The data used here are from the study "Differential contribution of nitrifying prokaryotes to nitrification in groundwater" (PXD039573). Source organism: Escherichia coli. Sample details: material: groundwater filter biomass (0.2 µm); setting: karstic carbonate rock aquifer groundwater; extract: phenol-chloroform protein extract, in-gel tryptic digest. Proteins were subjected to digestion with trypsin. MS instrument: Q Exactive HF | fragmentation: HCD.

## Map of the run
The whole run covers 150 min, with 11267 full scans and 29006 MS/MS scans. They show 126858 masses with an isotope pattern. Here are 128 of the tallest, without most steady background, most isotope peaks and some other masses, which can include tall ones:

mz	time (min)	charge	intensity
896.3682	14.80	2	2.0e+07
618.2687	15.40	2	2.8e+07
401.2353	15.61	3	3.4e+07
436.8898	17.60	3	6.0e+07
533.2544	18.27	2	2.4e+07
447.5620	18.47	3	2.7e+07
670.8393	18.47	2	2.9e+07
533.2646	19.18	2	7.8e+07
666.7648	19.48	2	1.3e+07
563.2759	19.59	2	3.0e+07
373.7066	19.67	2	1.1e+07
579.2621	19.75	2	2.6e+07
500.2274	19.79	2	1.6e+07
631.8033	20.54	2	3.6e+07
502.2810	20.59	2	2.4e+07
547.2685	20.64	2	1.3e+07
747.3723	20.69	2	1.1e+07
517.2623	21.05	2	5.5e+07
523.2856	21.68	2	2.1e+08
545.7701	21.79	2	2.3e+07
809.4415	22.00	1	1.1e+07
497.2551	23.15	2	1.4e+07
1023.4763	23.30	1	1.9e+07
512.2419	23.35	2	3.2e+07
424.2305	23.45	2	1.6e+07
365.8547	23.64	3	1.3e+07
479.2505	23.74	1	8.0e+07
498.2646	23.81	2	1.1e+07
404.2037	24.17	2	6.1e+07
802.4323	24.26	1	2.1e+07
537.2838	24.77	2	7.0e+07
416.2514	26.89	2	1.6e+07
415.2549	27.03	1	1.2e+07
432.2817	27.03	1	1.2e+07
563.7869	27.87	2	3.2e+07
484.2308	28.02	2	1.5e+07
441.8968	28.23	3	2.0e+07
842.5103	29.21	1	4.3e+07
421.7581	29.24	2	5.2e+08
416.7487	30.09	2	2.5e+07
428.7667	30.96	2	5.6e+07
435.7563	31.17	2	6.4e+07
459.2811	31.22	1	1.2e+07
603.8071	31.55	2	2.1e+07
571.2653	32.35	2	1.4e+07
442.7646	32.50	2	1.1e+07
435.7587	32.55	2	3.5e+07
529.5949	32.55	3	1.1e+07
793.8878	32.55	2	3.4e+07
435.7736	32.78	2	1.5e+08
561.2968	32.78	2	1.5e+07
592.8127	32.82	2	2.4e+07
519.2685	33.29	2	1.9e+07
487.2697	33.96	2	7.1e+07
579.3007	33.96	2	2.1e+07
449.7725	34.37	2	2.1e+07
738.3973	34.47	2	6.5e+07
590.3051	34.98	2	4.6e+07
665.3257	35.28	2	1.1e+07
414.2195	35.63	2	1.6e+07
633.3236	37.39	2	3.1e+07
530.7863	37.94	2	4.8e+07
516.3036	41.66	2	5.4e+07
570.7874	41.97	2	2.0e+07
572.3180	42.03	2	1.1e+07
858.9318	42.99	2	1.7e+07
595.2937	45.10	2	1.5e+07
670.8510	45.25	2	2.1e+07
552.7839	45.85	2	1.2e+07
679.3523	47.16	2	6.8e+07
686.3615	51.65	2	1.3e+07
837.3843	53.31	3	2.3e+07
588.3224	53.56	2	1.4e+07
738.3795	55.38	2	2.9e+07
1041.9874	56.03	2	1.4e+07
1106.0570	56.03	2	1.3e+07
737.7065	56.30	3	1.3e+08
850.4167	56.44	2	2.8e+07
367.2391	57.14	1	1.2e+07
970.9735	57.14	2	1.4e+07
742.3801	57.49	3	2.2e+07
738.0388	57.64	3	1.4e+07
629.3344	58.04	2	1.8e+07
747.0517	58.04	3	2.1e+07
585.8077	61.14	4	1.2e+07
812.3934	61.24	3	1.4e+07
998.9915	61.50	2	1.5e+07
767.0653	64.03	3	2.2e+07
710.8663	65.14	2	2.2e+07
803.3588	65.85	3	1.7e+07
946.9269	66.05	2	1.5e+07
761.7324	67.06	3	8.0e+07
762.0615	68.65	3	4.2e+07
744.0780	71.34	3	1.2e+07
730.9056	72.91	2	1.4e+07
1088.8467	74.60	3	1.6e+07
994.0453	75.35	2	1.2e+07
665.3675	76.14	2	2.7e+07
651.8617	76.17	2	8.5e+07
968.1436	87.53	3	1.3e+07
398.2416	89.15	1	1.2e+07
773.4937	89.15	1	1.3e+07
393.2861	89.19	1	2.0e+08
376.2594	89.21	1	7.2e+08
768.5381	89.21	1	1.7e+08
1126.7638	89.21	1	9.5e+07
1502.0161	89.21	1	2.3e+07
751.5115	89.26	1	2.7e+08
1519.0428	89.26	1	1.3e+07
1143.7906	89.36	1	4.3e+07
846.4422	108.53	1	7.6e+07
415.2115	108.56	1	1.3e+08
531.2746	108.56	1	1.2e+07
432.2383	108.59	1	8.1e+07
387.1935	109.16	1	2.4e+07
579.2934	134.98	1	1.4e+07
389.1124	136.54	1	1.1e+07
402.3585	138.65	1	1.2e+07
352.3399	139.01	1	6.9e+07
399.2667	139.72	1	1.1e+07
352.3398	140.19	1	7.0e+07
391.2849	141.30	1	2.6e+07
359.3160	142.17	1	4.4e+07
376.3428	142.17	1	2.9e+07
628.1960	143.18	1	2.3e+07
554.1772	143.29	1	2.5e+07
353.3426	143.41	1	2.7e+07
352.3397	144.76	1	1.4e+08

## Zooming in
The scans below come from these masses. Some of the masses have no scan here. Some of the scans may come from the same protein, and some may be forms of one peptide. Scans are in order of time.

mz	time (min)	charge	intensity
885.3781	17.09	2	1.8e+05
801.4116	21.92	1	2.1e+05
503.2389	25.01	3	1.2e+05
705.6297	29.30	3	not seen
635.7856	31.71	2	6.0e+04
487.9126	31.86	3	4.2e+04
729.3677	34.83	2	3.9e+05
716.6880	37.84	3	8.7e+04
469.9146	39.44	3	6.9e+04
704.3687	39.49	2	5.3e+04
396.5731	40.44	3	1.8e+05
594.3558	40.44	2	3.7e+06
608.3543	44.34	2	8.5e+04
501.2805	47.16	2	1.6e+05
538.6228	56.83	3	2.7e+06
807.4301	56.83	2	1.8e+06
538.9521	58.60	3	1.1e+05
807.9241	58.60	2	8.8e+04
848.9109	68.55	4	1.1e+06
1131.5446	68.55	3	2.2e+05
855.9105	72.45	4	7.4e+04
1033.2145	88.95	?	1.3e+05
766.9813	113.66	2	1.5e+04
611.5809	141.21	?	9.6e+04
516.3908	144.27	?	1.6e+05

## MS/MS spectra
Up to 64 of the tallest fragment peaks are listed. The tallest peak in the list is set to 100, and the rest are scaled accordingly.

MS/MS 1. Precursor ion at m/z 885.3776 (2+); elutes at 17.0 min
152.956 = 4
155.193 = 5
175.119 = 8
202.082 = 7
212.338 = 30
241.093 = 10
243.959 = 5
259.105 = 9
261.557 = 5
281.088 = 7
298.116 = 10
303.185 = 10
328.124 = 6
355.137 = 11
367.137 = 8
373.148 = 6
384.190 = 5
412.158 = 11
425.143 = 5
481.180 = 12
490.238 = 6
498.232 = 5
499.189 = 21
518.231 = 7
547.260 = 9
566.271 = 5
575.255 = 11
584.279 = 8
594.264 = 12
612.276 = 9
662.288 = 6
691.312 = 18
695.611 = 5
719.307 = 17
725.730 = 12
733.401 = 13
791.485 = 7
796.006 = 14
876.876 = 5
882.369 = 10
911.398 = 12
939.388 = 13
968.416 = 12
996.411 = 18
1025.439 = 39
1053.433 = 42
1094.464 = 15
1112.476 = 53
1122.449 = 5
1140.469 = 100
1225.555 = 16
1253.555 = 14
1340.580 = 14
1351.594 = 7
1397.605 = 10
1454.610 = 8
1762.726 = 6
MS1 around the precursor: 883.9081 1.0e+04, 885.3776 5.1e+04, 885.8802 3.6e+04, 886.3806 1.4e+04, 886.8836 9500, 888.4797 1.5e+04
What it could be:
  GGSGGGGSISGGGYGS[Formyl]GGGSGGR, toss-up, 45%
  GGSGGGGSISGGGYGSGGGS[Formyl]GGR, toss-up, 40%
  something else, long shot, 15%
Localization is not certain.
Ion assignments, assuming the first: 1140.469 -> y14, 1053.433 -> y13, 499.189 -> b8-H2O, 996.411 -> y12, 719.307 -> y9, 1340.580 -> y16, 1253.555 -> y15, 939.388 -> y11, 412.158 -> b7-H2O, 355.137 -> b6-H2O, 298.116 -> b5-H2O, 1397.605 -> y17, 882.369 -> y10, 241.093 -> b4-H2O, 259.105 -> b4, 547.260 -> y7, 612.276 -> b9-H2O, 175.119 -> y1, 1454.610 -> y18, 202.082 -> b3, 662.288 -> y8, 490.238 -> y6, 373.148 -> b6, 876.876 -> precursor-NH3^2, 1122.449 -> y14-H2O

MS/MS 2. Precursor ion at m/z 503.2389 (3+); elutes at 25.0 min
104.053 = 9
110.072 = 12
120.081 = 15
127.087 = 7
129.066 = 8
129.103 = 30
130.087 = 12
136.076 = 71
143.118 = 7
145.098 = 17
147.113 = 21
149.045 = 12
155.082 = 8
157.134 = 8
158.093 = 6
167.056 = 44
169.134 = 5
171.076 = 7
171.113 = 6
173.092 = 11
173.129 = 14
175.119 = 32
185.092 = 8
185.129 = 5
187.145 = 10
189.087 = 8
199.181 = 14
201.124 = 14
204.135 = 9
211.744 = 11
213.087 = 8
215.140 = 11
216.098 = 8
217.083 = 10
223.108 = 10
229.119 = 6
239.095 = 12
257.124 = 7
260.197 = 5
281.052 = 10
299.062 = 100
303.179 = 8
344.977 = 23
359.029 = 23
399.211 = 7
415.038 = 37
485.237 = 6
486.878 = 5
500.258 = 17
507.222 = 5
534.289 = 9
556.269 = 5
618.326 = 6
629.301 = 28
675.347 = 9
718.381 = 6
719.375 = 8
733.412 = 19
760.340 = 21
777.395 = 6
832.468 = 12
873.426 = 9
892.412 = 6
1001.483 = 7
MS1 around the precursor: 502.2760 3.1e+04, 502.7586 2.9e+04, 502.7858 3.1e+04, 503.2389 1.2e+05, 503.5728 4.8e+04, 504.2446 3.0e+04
What it could be:
  YSQQQLMETSHR, near certain, 99%
Ion assignments: 136.076 -> immonium Y, 175.119 -> y1, 629.301 -> y5, 760.340 -> y6, 500.258 -> y4, 110.072 -> immonium H, 223.108 -> a2, 104.053 -> immonium M, 873.426 -> y7, 1001.483 -> y8, 399.211 -> y3, 158.093 -> y1-NH3, 556.269 -> y9-H2O^2, 507.222 -> b4

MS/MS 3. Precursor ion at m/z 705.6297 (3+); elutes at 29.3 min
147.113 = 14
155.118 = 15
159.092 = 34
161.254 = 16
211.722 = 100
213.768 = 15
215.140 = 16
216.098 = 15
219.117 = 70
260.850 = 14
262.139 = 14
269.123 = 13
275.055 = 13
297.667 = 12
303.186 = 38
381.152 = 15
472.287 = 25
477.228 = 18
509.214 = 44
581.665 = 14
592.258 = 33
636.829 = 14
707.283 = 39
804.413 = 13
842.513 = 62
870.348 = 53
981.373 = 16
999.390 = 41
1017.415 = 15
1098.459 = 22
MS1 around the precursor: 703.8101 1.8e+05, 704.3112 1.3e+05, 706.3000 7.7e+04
What it could be:
  M[Oxidation]VNNGHSFNVEYDDSQDK, very likely, 90%
Ion assignments: 219.117 -> a2, 870.348 -> y7, 509.214 -> b9^2, 999.390 -> y8, 707.283 -> y6, 592.258 -> y5, 1098.459 -> y9, 477.228 -> y4, 981.373 -> y8-H2O, 1017.415 -> b9, 216.098 -> SQ internal, 262.139 -> y2, 147.113 -> y1

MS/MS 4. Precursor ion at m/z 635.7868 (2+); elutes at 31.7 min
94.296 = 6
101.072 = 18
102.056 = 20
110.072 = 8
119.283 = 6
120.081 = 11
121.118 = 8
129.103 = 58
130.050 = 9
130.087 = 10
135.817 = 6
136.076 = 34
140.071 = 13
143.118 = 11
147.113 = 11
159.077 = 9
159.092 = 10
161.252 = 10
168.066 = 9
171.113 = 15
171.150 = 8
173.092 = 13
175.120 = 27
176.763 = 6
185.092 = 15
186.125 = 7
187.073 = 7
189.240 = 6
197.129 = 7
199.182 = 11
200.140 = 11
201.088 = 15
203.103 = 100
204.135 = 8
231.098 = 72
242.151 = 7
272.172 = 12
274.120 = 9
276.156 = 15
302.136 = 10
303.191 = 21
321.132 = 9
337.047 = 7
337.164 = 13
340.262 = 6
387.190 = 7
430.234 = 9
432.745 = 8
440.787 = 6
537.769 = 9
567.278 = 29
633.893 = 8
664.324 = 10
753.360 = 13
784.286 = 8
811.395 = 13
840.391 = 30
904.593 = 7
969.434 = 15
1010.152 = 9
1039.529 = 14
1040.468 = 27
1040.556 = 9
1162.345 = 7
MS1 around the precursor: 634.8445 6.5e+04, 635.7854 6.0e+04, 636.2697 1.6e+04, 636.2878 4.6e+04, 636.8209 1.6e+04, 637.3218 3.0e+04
What it could be:
  TEAESWYQT[Formyl]K, very likely, 90%
Ion assignments: 203.103 -> a2, 231.098 -> b2, 129.103 -> y1-H2O, 136.076 -> immonium Y, 840.391 -> y6, 567.278 -> y4, 1040.468 -> y8, 102.056 -> immonium E, 101.072 -> immonium Q, 201.088 -> EA internal, 276.156 -> y2, 969.434 -> y7, 173.092 -> EA-CO internal, 753.360 -> y5, 147.113 -> y1, 302.136 -> b3, 159.092 -> immonium W, 130.087 -> y1-NH3, 274.120 -> SW internal, 387.190 -> y3-NH3

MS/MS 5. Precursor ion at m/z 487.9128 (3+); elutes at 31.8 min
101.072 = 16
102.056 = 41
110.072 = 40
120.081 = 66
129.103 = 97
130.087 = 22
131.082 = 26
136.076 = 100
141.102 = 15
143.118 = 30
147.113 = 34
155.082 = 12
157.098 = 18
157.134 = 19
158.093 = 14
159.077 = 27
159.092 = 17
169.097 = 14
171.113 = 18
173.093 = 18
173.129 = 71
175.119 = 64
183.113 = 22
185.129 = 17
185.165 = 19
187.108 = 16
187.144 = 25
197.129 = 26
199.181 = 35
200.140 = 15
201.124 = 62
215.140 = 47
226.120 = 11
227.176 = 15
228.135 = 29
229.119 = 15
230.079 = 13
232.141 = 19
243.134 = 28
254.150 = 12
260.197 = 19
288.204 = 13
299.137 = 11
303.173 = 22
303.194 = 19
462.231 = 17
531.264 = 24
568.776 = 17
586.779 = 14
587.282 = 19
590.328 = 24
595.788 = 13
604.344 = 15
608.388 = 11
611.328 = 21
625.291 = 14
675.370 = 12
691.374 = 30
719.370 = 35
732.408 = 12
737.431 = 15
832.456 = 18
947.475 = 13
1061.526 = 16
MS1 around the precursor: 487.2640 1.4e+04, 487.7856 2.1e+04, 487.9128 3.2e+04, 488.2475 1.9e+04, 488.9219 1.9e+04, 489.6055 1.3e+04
What it could be:
  ASLENS[Formyl]LEETKGR, very likely, 90%
Ion assignments: 175.119 -> y1, 102.056 -> immonium E, 719.370 -> y6, 159.077 -> b2, 131.082 -> a2, 531.264 -> y9^2, 590.328 -> y5, 232.141 -> y2, 587.282 -> y10-H2O^2 M+1, 832.456 -> y7, 1061.526 -> y9, 158.093 -> y1-NH3, 586.779 -> y10-H2O^2, 947.475 -> y8, 595.788 -> y10^2, 254.150 -> b3-H2O

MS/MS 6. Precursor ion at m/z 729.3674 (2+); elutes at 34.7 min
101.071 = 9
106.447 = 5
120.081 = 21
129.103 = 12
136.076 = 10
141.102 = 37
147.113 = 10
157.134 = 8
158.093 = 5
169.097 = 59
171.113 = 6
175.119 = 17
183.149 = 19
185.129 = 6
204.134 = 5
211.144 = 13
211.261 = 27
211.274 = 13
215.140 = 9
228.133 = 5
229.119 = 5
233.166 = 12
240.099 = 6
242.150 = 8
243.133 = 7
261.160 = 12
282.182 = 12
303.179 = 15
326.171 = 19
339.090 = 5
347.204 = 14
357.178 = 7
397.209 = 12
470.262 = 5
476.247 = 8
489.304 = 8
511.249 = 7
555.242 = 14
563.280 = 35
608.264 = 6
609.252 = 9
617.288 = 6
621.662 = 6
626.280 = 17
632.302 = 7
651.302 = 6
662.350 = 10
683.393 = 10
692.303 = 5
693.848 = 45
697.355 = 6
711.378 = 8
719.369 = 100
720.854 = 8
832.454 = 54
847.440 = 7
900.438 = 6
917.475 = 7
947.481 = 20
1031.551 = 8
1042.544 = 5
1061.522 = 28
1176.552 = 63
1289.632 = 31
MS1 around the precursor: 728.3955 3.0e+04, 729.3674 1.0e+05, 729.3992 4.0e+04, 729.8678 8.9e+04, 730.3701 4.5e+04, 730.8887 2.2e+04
What it could be:
  APLDNDIGVSEATR, near certain, 99%
Ion assignments: 719.369 -> y7, 1176.552 -> y11, 169.097 -> b2, 832.454 -> y8, 693.848 -> y13^2, 141.102 -> a2, 563.280 -> y5, 1289.632 -> y12, 1061.522 -> y10, 947.481 -> y9, 183.149 -> PL-CO internal, 326.171 -> PLD internal, 175.119 -> y1, 626.280 -> b6, 347.204 -> y3, 555.242 -> PLDND internal, 211.144 -> PL internal, 397.209 -> b4, 282.182 -> b3, 662.350 -> y6, 609.252 -> b6-NH3, 476.247 -> y4, 720.854 -> precursor-NH3^2, 511.249 -> b5, 171.113 -> IG internal, 608.264 -> b6-H2O, 158.093 -> y1-NH3, 229.119 -> LD internal

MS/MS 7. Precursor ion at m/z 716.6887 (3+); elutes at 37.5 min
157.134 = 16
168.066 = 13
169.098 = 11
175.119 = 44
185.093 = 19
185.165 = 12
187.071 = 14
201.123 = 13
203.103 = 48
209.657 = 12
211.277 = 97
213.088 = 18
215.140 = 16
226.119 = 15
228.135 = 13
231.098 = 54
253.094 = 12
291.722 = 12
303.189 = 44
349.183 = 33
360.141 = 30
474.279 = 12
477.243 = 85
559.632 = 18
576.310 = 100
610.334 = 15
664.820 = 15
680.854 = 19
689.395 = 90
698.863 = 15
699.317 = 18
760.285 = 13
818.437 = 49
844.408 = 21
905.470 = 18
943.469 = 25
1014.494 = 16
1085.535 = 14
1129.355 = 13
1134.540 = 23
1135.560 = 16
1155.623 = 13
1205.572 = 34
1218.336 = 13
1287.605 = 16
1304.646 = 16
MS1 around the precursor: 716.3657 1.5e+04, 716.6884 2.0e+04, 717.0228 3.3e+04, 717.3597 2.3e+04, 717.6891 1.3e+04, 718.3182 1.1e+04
What it could be:
  TEELNKEVAS[Formyl]NSELVQSSR, very likely, 85%
  something else, long shot, 15%
Ion assignments: 576.310 -> y5, 689.395 -> y6, 477.243 -> y4, 231.098 -> b2, 818.437 -> y7, 203.103 -> a2, 175.119 -> y1, 1205.572 -> y11, 349.183 -> y3, 360.141 -> b3, 943.469 -> b8, 1134.540 -> y10, 844.408 -> b7, 905.470 -> y8, 213.088 -> b2-H2O, 1304.646 -> y12, 187.071 -> AS[Formyl] internal, 228.135 -> LN internal

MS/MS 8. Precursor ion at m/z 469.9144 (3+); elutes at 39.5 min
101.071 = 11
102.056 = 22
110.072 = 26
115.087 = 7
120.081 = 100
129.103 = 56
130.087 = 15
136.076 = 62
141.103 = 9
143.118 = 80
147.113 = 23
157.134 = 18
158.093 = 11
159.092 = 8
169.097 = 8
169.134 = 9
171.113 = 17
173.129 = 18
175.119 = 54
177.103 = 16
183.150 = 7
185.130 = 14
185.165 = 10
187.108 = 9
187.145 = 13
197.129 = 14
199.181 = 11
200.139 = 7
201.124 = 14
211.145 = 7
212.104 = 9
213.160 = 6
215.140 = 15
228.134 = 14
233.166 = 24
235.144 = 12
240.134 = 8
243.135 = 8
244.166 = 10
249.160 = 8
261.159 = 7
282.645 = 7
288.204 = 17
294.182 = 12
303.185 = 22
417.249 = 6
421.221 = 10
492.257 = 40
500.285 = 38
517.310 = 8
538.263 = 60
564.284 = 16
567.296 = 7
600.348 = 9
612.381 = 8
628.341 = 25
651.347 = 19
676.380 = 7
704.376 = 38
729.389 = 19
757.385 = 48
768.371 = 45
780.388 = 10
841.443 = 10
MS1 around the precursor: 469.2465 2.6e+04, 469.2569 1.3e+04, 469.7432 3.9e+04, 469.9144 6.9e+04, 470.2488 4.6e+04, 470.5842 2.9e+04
What it could be:
  TRLEQEIAT[Formyl]YR, very likely, 85%
  something else, long shot, 15%
Ion assignments: 136.076 -> immonium Y, 538.263 -> y4, 175.119 -> y1, 757.385 -> b6, 500.285 -> b4, 628.341 -> b5, 102.056 -> immonium E, 651.347 -> y5, 729.389 -> a6, 101.071 -> immonium Q, 158.093 -> y1-NH3, 780.388 -> y6, 600.348 -> a5

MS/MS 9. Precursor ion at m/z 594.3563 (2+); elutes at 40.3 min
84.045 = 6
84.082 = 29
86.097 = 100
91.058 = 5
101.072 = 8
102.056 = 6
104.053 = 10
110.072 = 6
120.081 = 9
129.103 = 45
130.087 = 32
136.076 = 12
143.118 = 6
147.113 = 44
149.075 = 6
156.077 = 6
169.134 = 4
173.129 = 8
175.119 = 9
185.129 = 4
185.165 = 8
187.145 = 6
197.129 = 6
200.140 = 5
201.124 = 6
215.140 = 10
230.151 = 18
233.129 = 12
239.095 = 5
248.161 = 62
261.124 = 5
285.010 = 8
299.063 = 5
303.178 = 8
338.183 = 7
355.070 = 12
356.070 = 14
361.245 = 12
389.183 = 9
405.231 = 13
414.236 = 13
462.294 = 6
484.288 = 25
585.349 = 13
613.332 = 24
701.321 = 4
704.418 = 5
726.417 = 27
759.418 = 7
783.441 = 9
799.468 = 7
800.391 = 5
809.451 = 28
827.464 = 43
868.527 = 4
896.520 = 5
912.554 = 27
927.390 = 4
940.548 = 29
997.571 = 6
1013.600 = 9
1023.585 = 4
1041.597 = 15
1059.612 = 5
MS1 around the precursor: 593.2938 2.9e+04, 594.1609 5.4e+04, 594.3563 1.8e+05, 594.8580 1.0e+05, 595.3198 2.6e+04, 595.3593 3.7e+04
What it could be:
  RVLDELTLTK, near certain, 99%
Ion assignments: 86.097 -> immonium L/I, 248.161 -> y2, 129.103 -> y1-H2O, 147.113 -> y1, 827.464 -> b7, 130.087 -> y1-NH3, 940.548 -> b8, 84.082 -> immonium K-NH3, 809.451 -> b7-H2O, 912.554 -> a8, 726.417 -> b6, 484.288 -> b4, 613.332 -> b5, 230.151 -> y2-H2O, 1041.597 -> b9, 585.349 -> precursor-H2O^2, 414.236 -> b7^2, 405.231 -> b7-H2O^2, 361.245 -> y3, 215.140 -> LT internal, 1013.600 -> a9, 799.468 -> a7, 84.045 -> immonium E-H2O, 462.294 -> y4, 102.056 -> immonium E, 197.129 -> LT-H2O internal, 187.145 -> LT-CO internal, 704.418 -> y6, 1023.585 -> b9-H2O

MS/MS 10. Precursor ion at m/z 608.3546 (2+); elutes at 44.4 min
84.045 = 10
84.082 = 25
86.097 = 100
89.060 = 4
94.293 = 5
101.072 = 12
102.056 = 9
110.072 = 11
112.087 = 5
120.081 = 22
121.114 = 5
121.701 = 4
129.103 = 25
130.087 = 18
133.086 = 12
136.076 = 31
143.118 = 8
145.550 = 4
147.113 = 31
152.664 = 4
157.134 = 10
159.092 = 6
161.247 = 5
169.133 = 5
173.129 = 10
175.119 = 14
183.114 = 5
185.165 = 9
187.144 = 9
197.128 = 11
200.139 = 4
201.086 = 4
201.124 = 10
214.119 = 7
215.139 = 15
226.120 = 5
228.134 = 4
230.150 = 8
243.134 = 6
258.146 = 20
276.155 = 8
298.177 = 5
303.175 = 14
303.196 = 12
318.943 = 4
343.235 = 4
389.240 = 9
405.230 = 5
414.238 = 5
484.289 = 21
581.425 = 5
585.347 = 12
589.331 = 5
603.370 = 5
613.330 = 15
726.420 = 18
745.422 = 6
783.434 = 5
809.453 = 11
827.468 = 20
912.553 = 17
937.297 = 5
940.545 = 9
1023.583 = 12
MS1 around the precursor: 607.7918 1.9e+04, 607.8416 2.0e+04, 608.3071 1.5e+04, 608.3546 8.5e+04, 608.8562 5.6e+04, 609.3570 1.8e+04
Against scan 9, the neutral mass is about 28.00 Da heavier. The peaks in common include that scan's b4, b5, b6, b7, b7^2, b8 and y1. Shifted by that mass: that scan's y2 to 276.155, y3 to 389.240.
What it could be:
  RVLDELTLT[Formyl]K, very likely, 90%
Ion assignments: 86.097 -> immonium L/I, 147.113 -> y1, 129.103 -> y1-H2O, 84.082 -> immonium K-NH3, 484.289 -> b4, 258.146 -> y2-H2O, 827.468 -> b7, 726.420 -> b6, 130.087 -> y1-NH3, 912.553 -> a8, 613.330 -> b5, 809.453 -> b7-H2O, 84.045 -> immonium E-H2O, 940.545 -> b8, 389.240 -> y3, 102.056 -> immonium E, 276.155 -> y2, 414.238 -> b7^2, 603.370 -> y5, 405.230 -> b7-H2O^2, 112.087 -> immonium R-NH3

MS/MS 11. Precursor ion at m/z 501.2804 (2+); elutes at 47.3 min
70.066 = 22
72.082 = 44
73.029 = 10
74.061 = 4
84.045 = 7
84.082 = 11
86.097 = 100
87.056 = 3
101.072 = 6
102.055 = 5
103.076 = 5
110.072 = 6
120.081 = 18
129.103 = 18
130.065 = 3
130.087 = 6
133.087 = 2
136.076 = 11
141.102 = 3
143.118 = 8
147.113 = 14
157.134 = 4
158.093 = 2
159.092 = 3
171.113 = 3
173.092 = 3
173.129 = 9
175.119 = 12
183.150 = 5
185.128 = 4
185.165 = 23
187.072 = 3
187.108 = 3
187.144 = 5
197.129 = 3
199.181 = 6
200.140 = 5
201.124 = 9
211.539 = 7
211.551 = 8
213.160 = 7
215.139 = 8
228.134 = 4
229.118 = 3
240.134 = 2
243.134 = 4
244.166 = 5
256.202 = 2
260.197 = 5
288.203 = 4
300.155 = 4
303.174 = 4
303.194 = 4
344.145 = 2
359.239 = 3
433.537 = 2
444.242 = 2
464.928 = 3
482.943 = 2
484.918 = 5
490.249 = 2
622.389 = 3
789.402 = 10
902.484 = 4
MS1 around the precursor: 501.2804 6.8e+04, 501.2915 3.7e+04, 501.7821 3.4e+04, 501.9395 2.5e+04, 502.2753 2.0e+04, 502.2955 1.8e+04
What it could be:
  VLDALDS[Formyl]IK, toss-up, 60%
  something else, toss-up, 40%
Ion assignments: 86.097 -> immonium L/I, 72.082 -> immonium V, 185.165 -> a2, 129.103 -> y1-H2O, 147.113 -> y1, 84.082 -> immonium K-NH3, 789.402 -> y7, 201.124 -> LD-CO internal, 213.160 -> b2, 130.087 -> y1-NH3, 260.197 -> y2, 157.134 -> AL-CO internal, 300.155 -> LDA internal, 902.484 -> y8, 185.128 -> AL internal, 229.118 -> LD internal, 187.072 -> DA internal, 344.145 -> LDS[Formyl] internal, 490.249 -> y4

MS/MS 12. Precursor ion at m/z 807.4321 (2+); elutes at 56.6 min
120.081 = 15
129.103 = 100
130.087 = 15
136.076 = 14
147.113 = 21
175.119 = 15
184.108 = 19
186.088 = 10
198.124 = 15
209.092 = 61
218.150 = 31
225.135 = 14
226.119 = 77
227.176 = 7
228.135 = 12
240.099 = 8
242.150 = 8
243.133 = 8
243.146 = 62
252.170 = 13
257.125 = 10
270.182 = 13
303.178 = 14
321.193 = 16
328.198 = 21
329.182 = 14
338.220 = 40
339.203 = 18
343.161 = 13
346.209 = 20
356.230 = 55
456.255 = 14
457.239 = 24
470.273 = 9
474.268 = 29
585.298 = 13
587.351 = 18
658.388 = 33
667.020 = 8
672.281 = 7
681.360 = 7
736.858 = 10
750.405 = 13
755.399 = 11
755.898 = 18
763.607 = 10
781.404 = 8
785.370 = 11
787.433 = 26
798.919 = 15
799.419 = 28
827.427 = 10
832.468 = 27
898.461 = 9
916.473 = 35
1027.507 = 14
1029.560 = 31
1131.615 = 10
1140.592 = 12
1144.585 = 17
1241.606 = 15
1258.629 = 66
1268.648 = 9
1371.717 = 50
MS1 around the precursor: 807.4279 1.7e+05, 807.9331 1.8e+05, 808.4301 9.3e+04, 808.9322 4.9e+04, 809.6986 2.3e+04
What it could be:
  NKLNDLEEALQQAK, near certain, 99%
Ion assignments: 129.103 -> y1-H2O, 226.119 -> b2-NH3, 1258.629 -> y11, 243.146 -> b2, 356.230 -> b3, 1371.717 -> y12, 338.220 -> b3-H2O, 916.473 -> y8, 658.388 -> y6, 1029.560 -> y9, 218.150 -> y2, 474.268 -> y4, 799.419 -> precursor-NH3^2 M+1, 787.433 -> y7, 457.239 -> y4-NH3, 147.113 -> y1, 328.198 -> y3-H2O, 346.209 -> y3, 587.351 -> y5, 339.203 -> b3-NH3, 1144.585 -> y10, 1241.606 -> y11-NH3, 798.919 -> precursor-NH3^2, 130.087 -> y1-NH3, 1027.507 -> b9, 225.135 -> b2-H2O, 456.255 -> y4-H2O, 329.182 -> y3-NH3, 585.298 -> b5, 750.405 -> y13^2, 343.161 -> LND internal, 1140.592 -> b10, 228.135 -> LN internal, 827.427 -> b7, 257.125 -> QQ internal, 1268.648 -> b11, 470.273 -> b4, 898.461 -> y8-H2O, 242.150 -> LQ internal, 243.133 -> LE internal, 681.360 -> b6-NH3

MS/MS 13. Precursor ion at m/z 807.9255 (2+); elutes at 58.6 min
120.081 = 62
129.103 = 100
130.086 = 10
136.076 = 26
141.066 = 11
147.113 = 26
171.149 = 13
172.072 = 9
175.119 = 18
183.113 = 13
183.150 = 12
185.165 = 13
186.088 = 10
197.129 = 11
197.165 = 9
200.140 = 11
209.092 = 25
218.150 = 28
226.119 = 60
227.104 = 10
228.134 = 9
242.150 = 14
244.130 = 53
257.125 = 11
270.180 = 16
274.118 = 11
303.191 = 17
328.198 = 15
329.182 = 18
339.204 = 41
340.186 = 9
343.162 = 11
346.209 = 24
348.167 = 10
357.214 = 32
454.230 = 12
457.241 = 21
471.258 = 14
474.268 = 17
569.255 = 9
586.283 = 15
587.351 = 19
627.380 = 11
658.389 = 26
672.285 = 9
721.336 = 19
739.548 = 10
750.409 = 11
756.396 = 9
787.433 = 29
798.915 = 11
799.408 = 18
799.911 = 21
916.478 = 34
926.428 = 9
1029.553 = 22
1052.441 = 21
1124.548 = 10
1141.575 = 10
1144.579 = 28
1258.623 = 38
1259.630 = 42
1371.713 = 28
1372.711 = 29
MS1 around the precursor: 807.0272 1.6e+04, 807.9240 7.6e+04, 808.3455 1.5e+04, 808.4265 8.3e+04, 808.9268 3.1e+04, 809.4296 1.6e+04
Against scan 12, the neutral mass is about 0.99 Da heavier. Shared peaks include that scan's y6, y7, y8, y9, y10, y11, y12 and y13^2. Shifted by that mass: that scan's b2 to 244.130, b3 to 357.214, b4 to 471.258, b5 to 586.283, b10 to 1141.575.
What it could be:
  N[Deamidated]KLNDLEEALQQAK, near certain, 99%
Ion assignments: 129.103 -> y1-H2O, 226.119 -> b2-H2O, 244.130 -> b2, 1259.630 -> y11 M+1, 339.204 -> b3-H2O, 1258.623 -> y11, 916.478 -> y8, 357.214 -> b3, 787.433 -> y7, 1372.711 -> y12 M+1, 1144.579 -> y10, 1371.713 -> y12, 218.150 -> y2, 147.113 -> y1, 658.389 -> y6, 346.209 -> y3, 1029.553 -> y9, 457.241 -> y4-NH3, 799.911 -> precursor-NH3^2 M+1, 587.351 -> y5, 329.182 -> y3-NH3, 799.408 -> precursor-NH3^2, 474.268 -> y4, 586.283 -> b5, 328.198 -> y3-H2O, 471.258 -> b4, 242.150 -> LQ internal, 454.230 -> b4-NH3, 750.409 -> y13^2, 200.140 -> y2-H2O, 257.125 -> QQ internal, 798.915 -> precursor-H2O^2, 343.162 -> LND internal, 1141.575 -> b10, 130.086 -> y1-NH3, 227.104 -> b2-NH3, 1124.548 -> b10-NH3, 228.134 -> LN internal, 340.186 -> b3-NH3, 569.255 -> b5-NH3

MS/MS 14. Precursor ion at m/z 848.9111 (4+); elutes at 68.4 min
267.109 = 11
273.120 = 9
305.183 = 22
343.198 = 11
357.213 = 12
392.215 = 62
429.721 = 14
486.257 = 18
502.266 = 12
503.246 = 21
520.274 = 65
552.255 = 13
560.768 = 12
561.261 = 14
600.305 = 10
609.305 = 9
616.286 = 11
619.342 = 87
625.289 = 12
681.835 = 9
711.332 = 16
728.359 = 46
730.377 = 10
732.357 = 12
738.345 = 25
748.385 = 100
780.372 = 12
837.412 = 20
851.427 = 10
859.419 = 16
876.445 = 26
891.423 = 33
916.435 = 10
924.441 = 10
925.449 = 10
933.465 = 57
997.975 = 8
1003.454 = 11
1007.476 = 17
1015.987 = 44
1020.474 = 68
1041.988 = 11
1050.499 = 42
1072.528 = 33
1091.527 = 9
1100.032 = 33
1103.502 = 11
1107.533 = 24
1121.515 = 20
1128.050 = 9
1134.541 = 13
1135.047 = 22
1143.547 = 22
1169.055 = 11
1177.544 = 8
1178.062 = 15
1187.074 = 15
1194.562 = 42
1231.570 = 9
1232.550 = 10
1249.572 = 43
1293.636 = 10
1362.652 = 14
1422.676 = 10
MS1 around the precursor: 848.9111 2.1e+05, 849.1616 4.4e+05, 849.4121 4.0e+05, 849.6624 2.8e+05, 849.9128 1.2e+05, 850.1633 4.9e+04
What it could be:
  KDIENQYETQITQIEHEVSSSGQEVQSSAK, near certain, 99%
Ion assignments: 748.385 -> y7, 619.342 -> y6, 1020.474 -> b8, 520.274 -> y5, 392.215 -> y4, 933.465 -> y9, 728.359 -> b6, 1015.987 -> y19^2, 1249.572 -> b10, 1050.499 -> b17^2, 1194.562 -> y12, 891.423 -> b7, 1072.528 -> y20^2, 1100.032 -> b18^2, 876.445 -> y8, 1107.533 -> y11, 1143.547 -> b19^2, 1135.047 -> b19-NH3^2, 305.183 -> y3, 503.246 -> y5-NH3, 1121.515 -> b9, 486.257 -> b4, 1007.476 -> y19-NH3^2, 711.332 -> b6-NH3, 859.419 -> y8-NH3, 1187.074 -> b20^2, 1178.062 -> b20-H2O^2, 429.721 -> y8-H2O^2, 1362.652 -> b11, 561.261 -> b9^2, 1134.541 -> b19-H2O^2, 552.255 -> b9-H2O^2, 625.289 -> b10^2, 780.372 -> y15^2, 357.213 -> b3, 502.266 -> y5-H2O, 732.357 -> b12^2, 1103.502 -> b9-H2O, 616.286 -> b10-H2O^2, 267.109 -> EH internal, 1041.988 -> b17-NH3^2, 343.198 -> TQI internal, 1293.636 -> y13, 1232.550 -> b10-NH3, 730.377 -> y7-H2O, 916.435 -> y9-NH3, 600.305 -> b5, 1422.676 -> y14, 273.120 -> SGQ internal, 1091.527 -> b18-NH3^2, 1128.050 -> y21-NH3^2, 1231.570 -> b10-H2O, 681.835 -> b11^2, 1177.544 -> y12-NH3

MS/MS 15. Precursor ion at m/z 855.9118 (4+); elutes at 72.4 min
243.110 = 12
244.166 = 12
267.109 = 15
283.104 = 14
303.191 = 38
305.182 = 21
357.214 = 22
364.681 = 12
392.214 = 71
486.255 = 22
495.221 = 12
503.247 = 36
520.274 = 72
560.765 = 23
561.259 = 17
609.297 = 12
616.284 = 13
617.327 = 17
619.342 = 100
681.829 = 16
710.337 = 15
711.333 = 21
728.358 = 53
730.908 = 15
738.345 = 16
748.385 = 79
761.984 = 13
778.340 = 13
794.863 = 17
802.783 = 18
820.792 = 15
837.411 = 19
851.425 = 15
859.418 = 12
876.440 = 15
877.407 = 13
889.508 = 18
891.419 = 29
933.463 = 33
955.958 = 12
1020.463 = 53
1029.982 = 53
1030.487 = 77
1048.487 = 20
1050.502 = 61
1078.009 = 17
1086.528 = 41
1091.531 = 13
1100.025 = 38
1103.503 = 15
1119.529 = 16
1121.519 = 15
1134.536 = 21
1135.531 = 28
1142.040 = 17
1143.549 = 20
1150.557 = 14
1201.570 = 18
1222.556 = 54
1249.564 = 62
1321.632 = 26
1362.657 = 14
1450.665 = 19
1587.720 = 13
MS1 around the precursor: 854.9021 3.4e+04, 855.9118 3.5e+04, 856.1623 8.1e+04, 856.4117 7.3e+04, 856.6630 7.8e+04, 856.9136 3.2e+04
Against scan 14, the neutral mass is about 28.00 Da heavier. The peaks in common include that scan's b19^2, y3, y4, y5, y6, y7, y8 and y9. Shifted by that mass, divided by the ion's charge: that scan's y11 to 1135.531, y12 to 1222.556, y13 to 1321.632, y14 to 1450.665, y19^2 to 1029.982.
What it could be:
  KDIENQYETQITQIEHEVSSS[Formyl]GQEVQSSAK, very likely, 85%
  something else, long shot, 15%
Ion assignments: 619.342 -> y6, 748.385 -> y7, 1030.487 -> y10-H2O, 520.274 -> y5, 392.214 -> y4, 1249.564 -> b10, 1050.502 -> b17^2, 1222.556 -> y12, 1029.982 -> y19^2, 1020.463 -> b8, 728.358 -> b6, 1086.528 -> y20^2, 1100.025 -> b18^2, 503.247 -> y5-NH3, 933.463 -> y9, 891.419 -> b7, 1135.531 -> y11, 1321.632 -> y13, 486.255 -> b4, 357.214 -> b3, 711.333 -> b6-NH3, 1134.536 -> b19-H2O^2, 305.182 -> y3, 1143.549 -> b19^2, 1048.487 -> y10, 1450.665 -> y14, 1142.040 -> y21-NH3^2, 1078.009 -> y20-NH3^2, 561.259 -> b9^2, 681.829 -> b11^2, 876.440 -> y8, 1121.519 -> b9, 267.109 -> EH internal, 1103.503 -> b9-H2O, 1150.557 -> y21^2, 1362.657 -> b11, 1587.720 -> y15, 1091.531 -> b18-NH3^2, 616.284 -> b10-H2O^2, 243.110 -> NQ internal, 495.221 -> EHEV internal, 859.418 -> y8-NH3, 364.681 -> b6^2

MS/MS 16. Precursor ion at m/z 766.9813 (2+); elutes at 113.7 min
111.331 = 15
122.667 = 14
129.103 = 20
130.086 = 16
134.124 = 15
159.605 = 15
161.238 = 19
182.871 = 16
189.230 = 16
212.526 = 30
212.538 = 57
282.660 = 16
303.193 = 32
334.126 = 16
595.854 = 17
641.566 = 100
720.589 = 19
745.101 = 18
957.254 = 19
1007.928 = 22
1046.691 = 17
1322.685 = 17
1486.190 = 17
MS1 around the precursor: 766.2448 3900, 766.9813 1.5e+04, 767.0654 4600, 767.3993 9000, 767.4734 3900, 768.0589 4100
What it could be: no reliable match

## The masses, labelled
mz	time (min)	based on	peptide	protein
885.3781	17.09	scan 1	GGSGGGGSISGGGYGS[Formyl]GGGSGGR (site uncertain)	-
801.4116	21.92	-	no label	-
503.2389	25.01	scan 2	YSQQQLMETSHR	lacZ
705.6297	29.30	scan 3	M[Oxidation]VNNGHSFNVEYDDSQDK	CA2 of Bos taurus, a contaminant
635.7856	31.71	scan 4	TEAESWYQT[Formyl]K	-
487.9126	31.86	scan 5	ASLENS[Formyl]LEETKGR	-
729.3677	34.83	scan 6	APLDNDIGVSEATR	lacZ
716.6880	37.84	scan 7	TEELNKEVAS[Formyl]NSELVQSSR	-
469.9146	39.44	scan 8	TRLEQEIAT[Formyl]YR	-
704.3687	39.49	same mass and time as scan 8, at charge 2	TRLEQEIAT[Formyl]YR	-
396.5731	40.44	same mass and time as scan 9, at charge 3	RVLDELTLTK	-
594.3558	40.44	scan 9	RVLDELTLTK	-
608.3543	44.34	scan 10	RVLDELTLT[Formyl]K	-
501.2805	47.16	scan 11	VLDALDS[Formyl]IK (uncertain)	CA2 of Bos taurus, a contaminant, if the peptide is right
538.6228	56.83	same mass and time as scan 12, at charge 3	NKLNDLEEALQQAK	-
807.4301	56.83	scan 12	NKLNDLEEALQQAK	-
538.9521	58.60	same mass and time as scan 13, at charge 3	N[Deamidated]KLNDLEEALQQAK	-
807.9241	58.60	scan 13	N[Deamidated]KLNDLEEALQQAK	-
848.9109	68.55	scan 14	KDIENQYETQITQIEHEVSSSGQEVQSSAK	-
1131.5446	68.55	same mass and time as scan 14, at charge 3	KDIENQYETQITQIEHEVSSSGQEVQSSAK	-
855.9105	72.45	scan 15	KDIENQYETQITQIEHEVSSS[Formyl]GQEVQSSAK	-
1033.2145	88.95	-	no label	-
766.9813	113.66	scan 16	no label	-
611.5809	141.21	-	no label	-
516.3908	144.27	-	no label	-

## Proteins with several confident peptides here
- Scans 2 and 6: 2 peptides of Beta-galactosidase (lacZ, P00722, Escherichia coli). These scans cover residues 788-801 and 963-974 of its 1024 residues.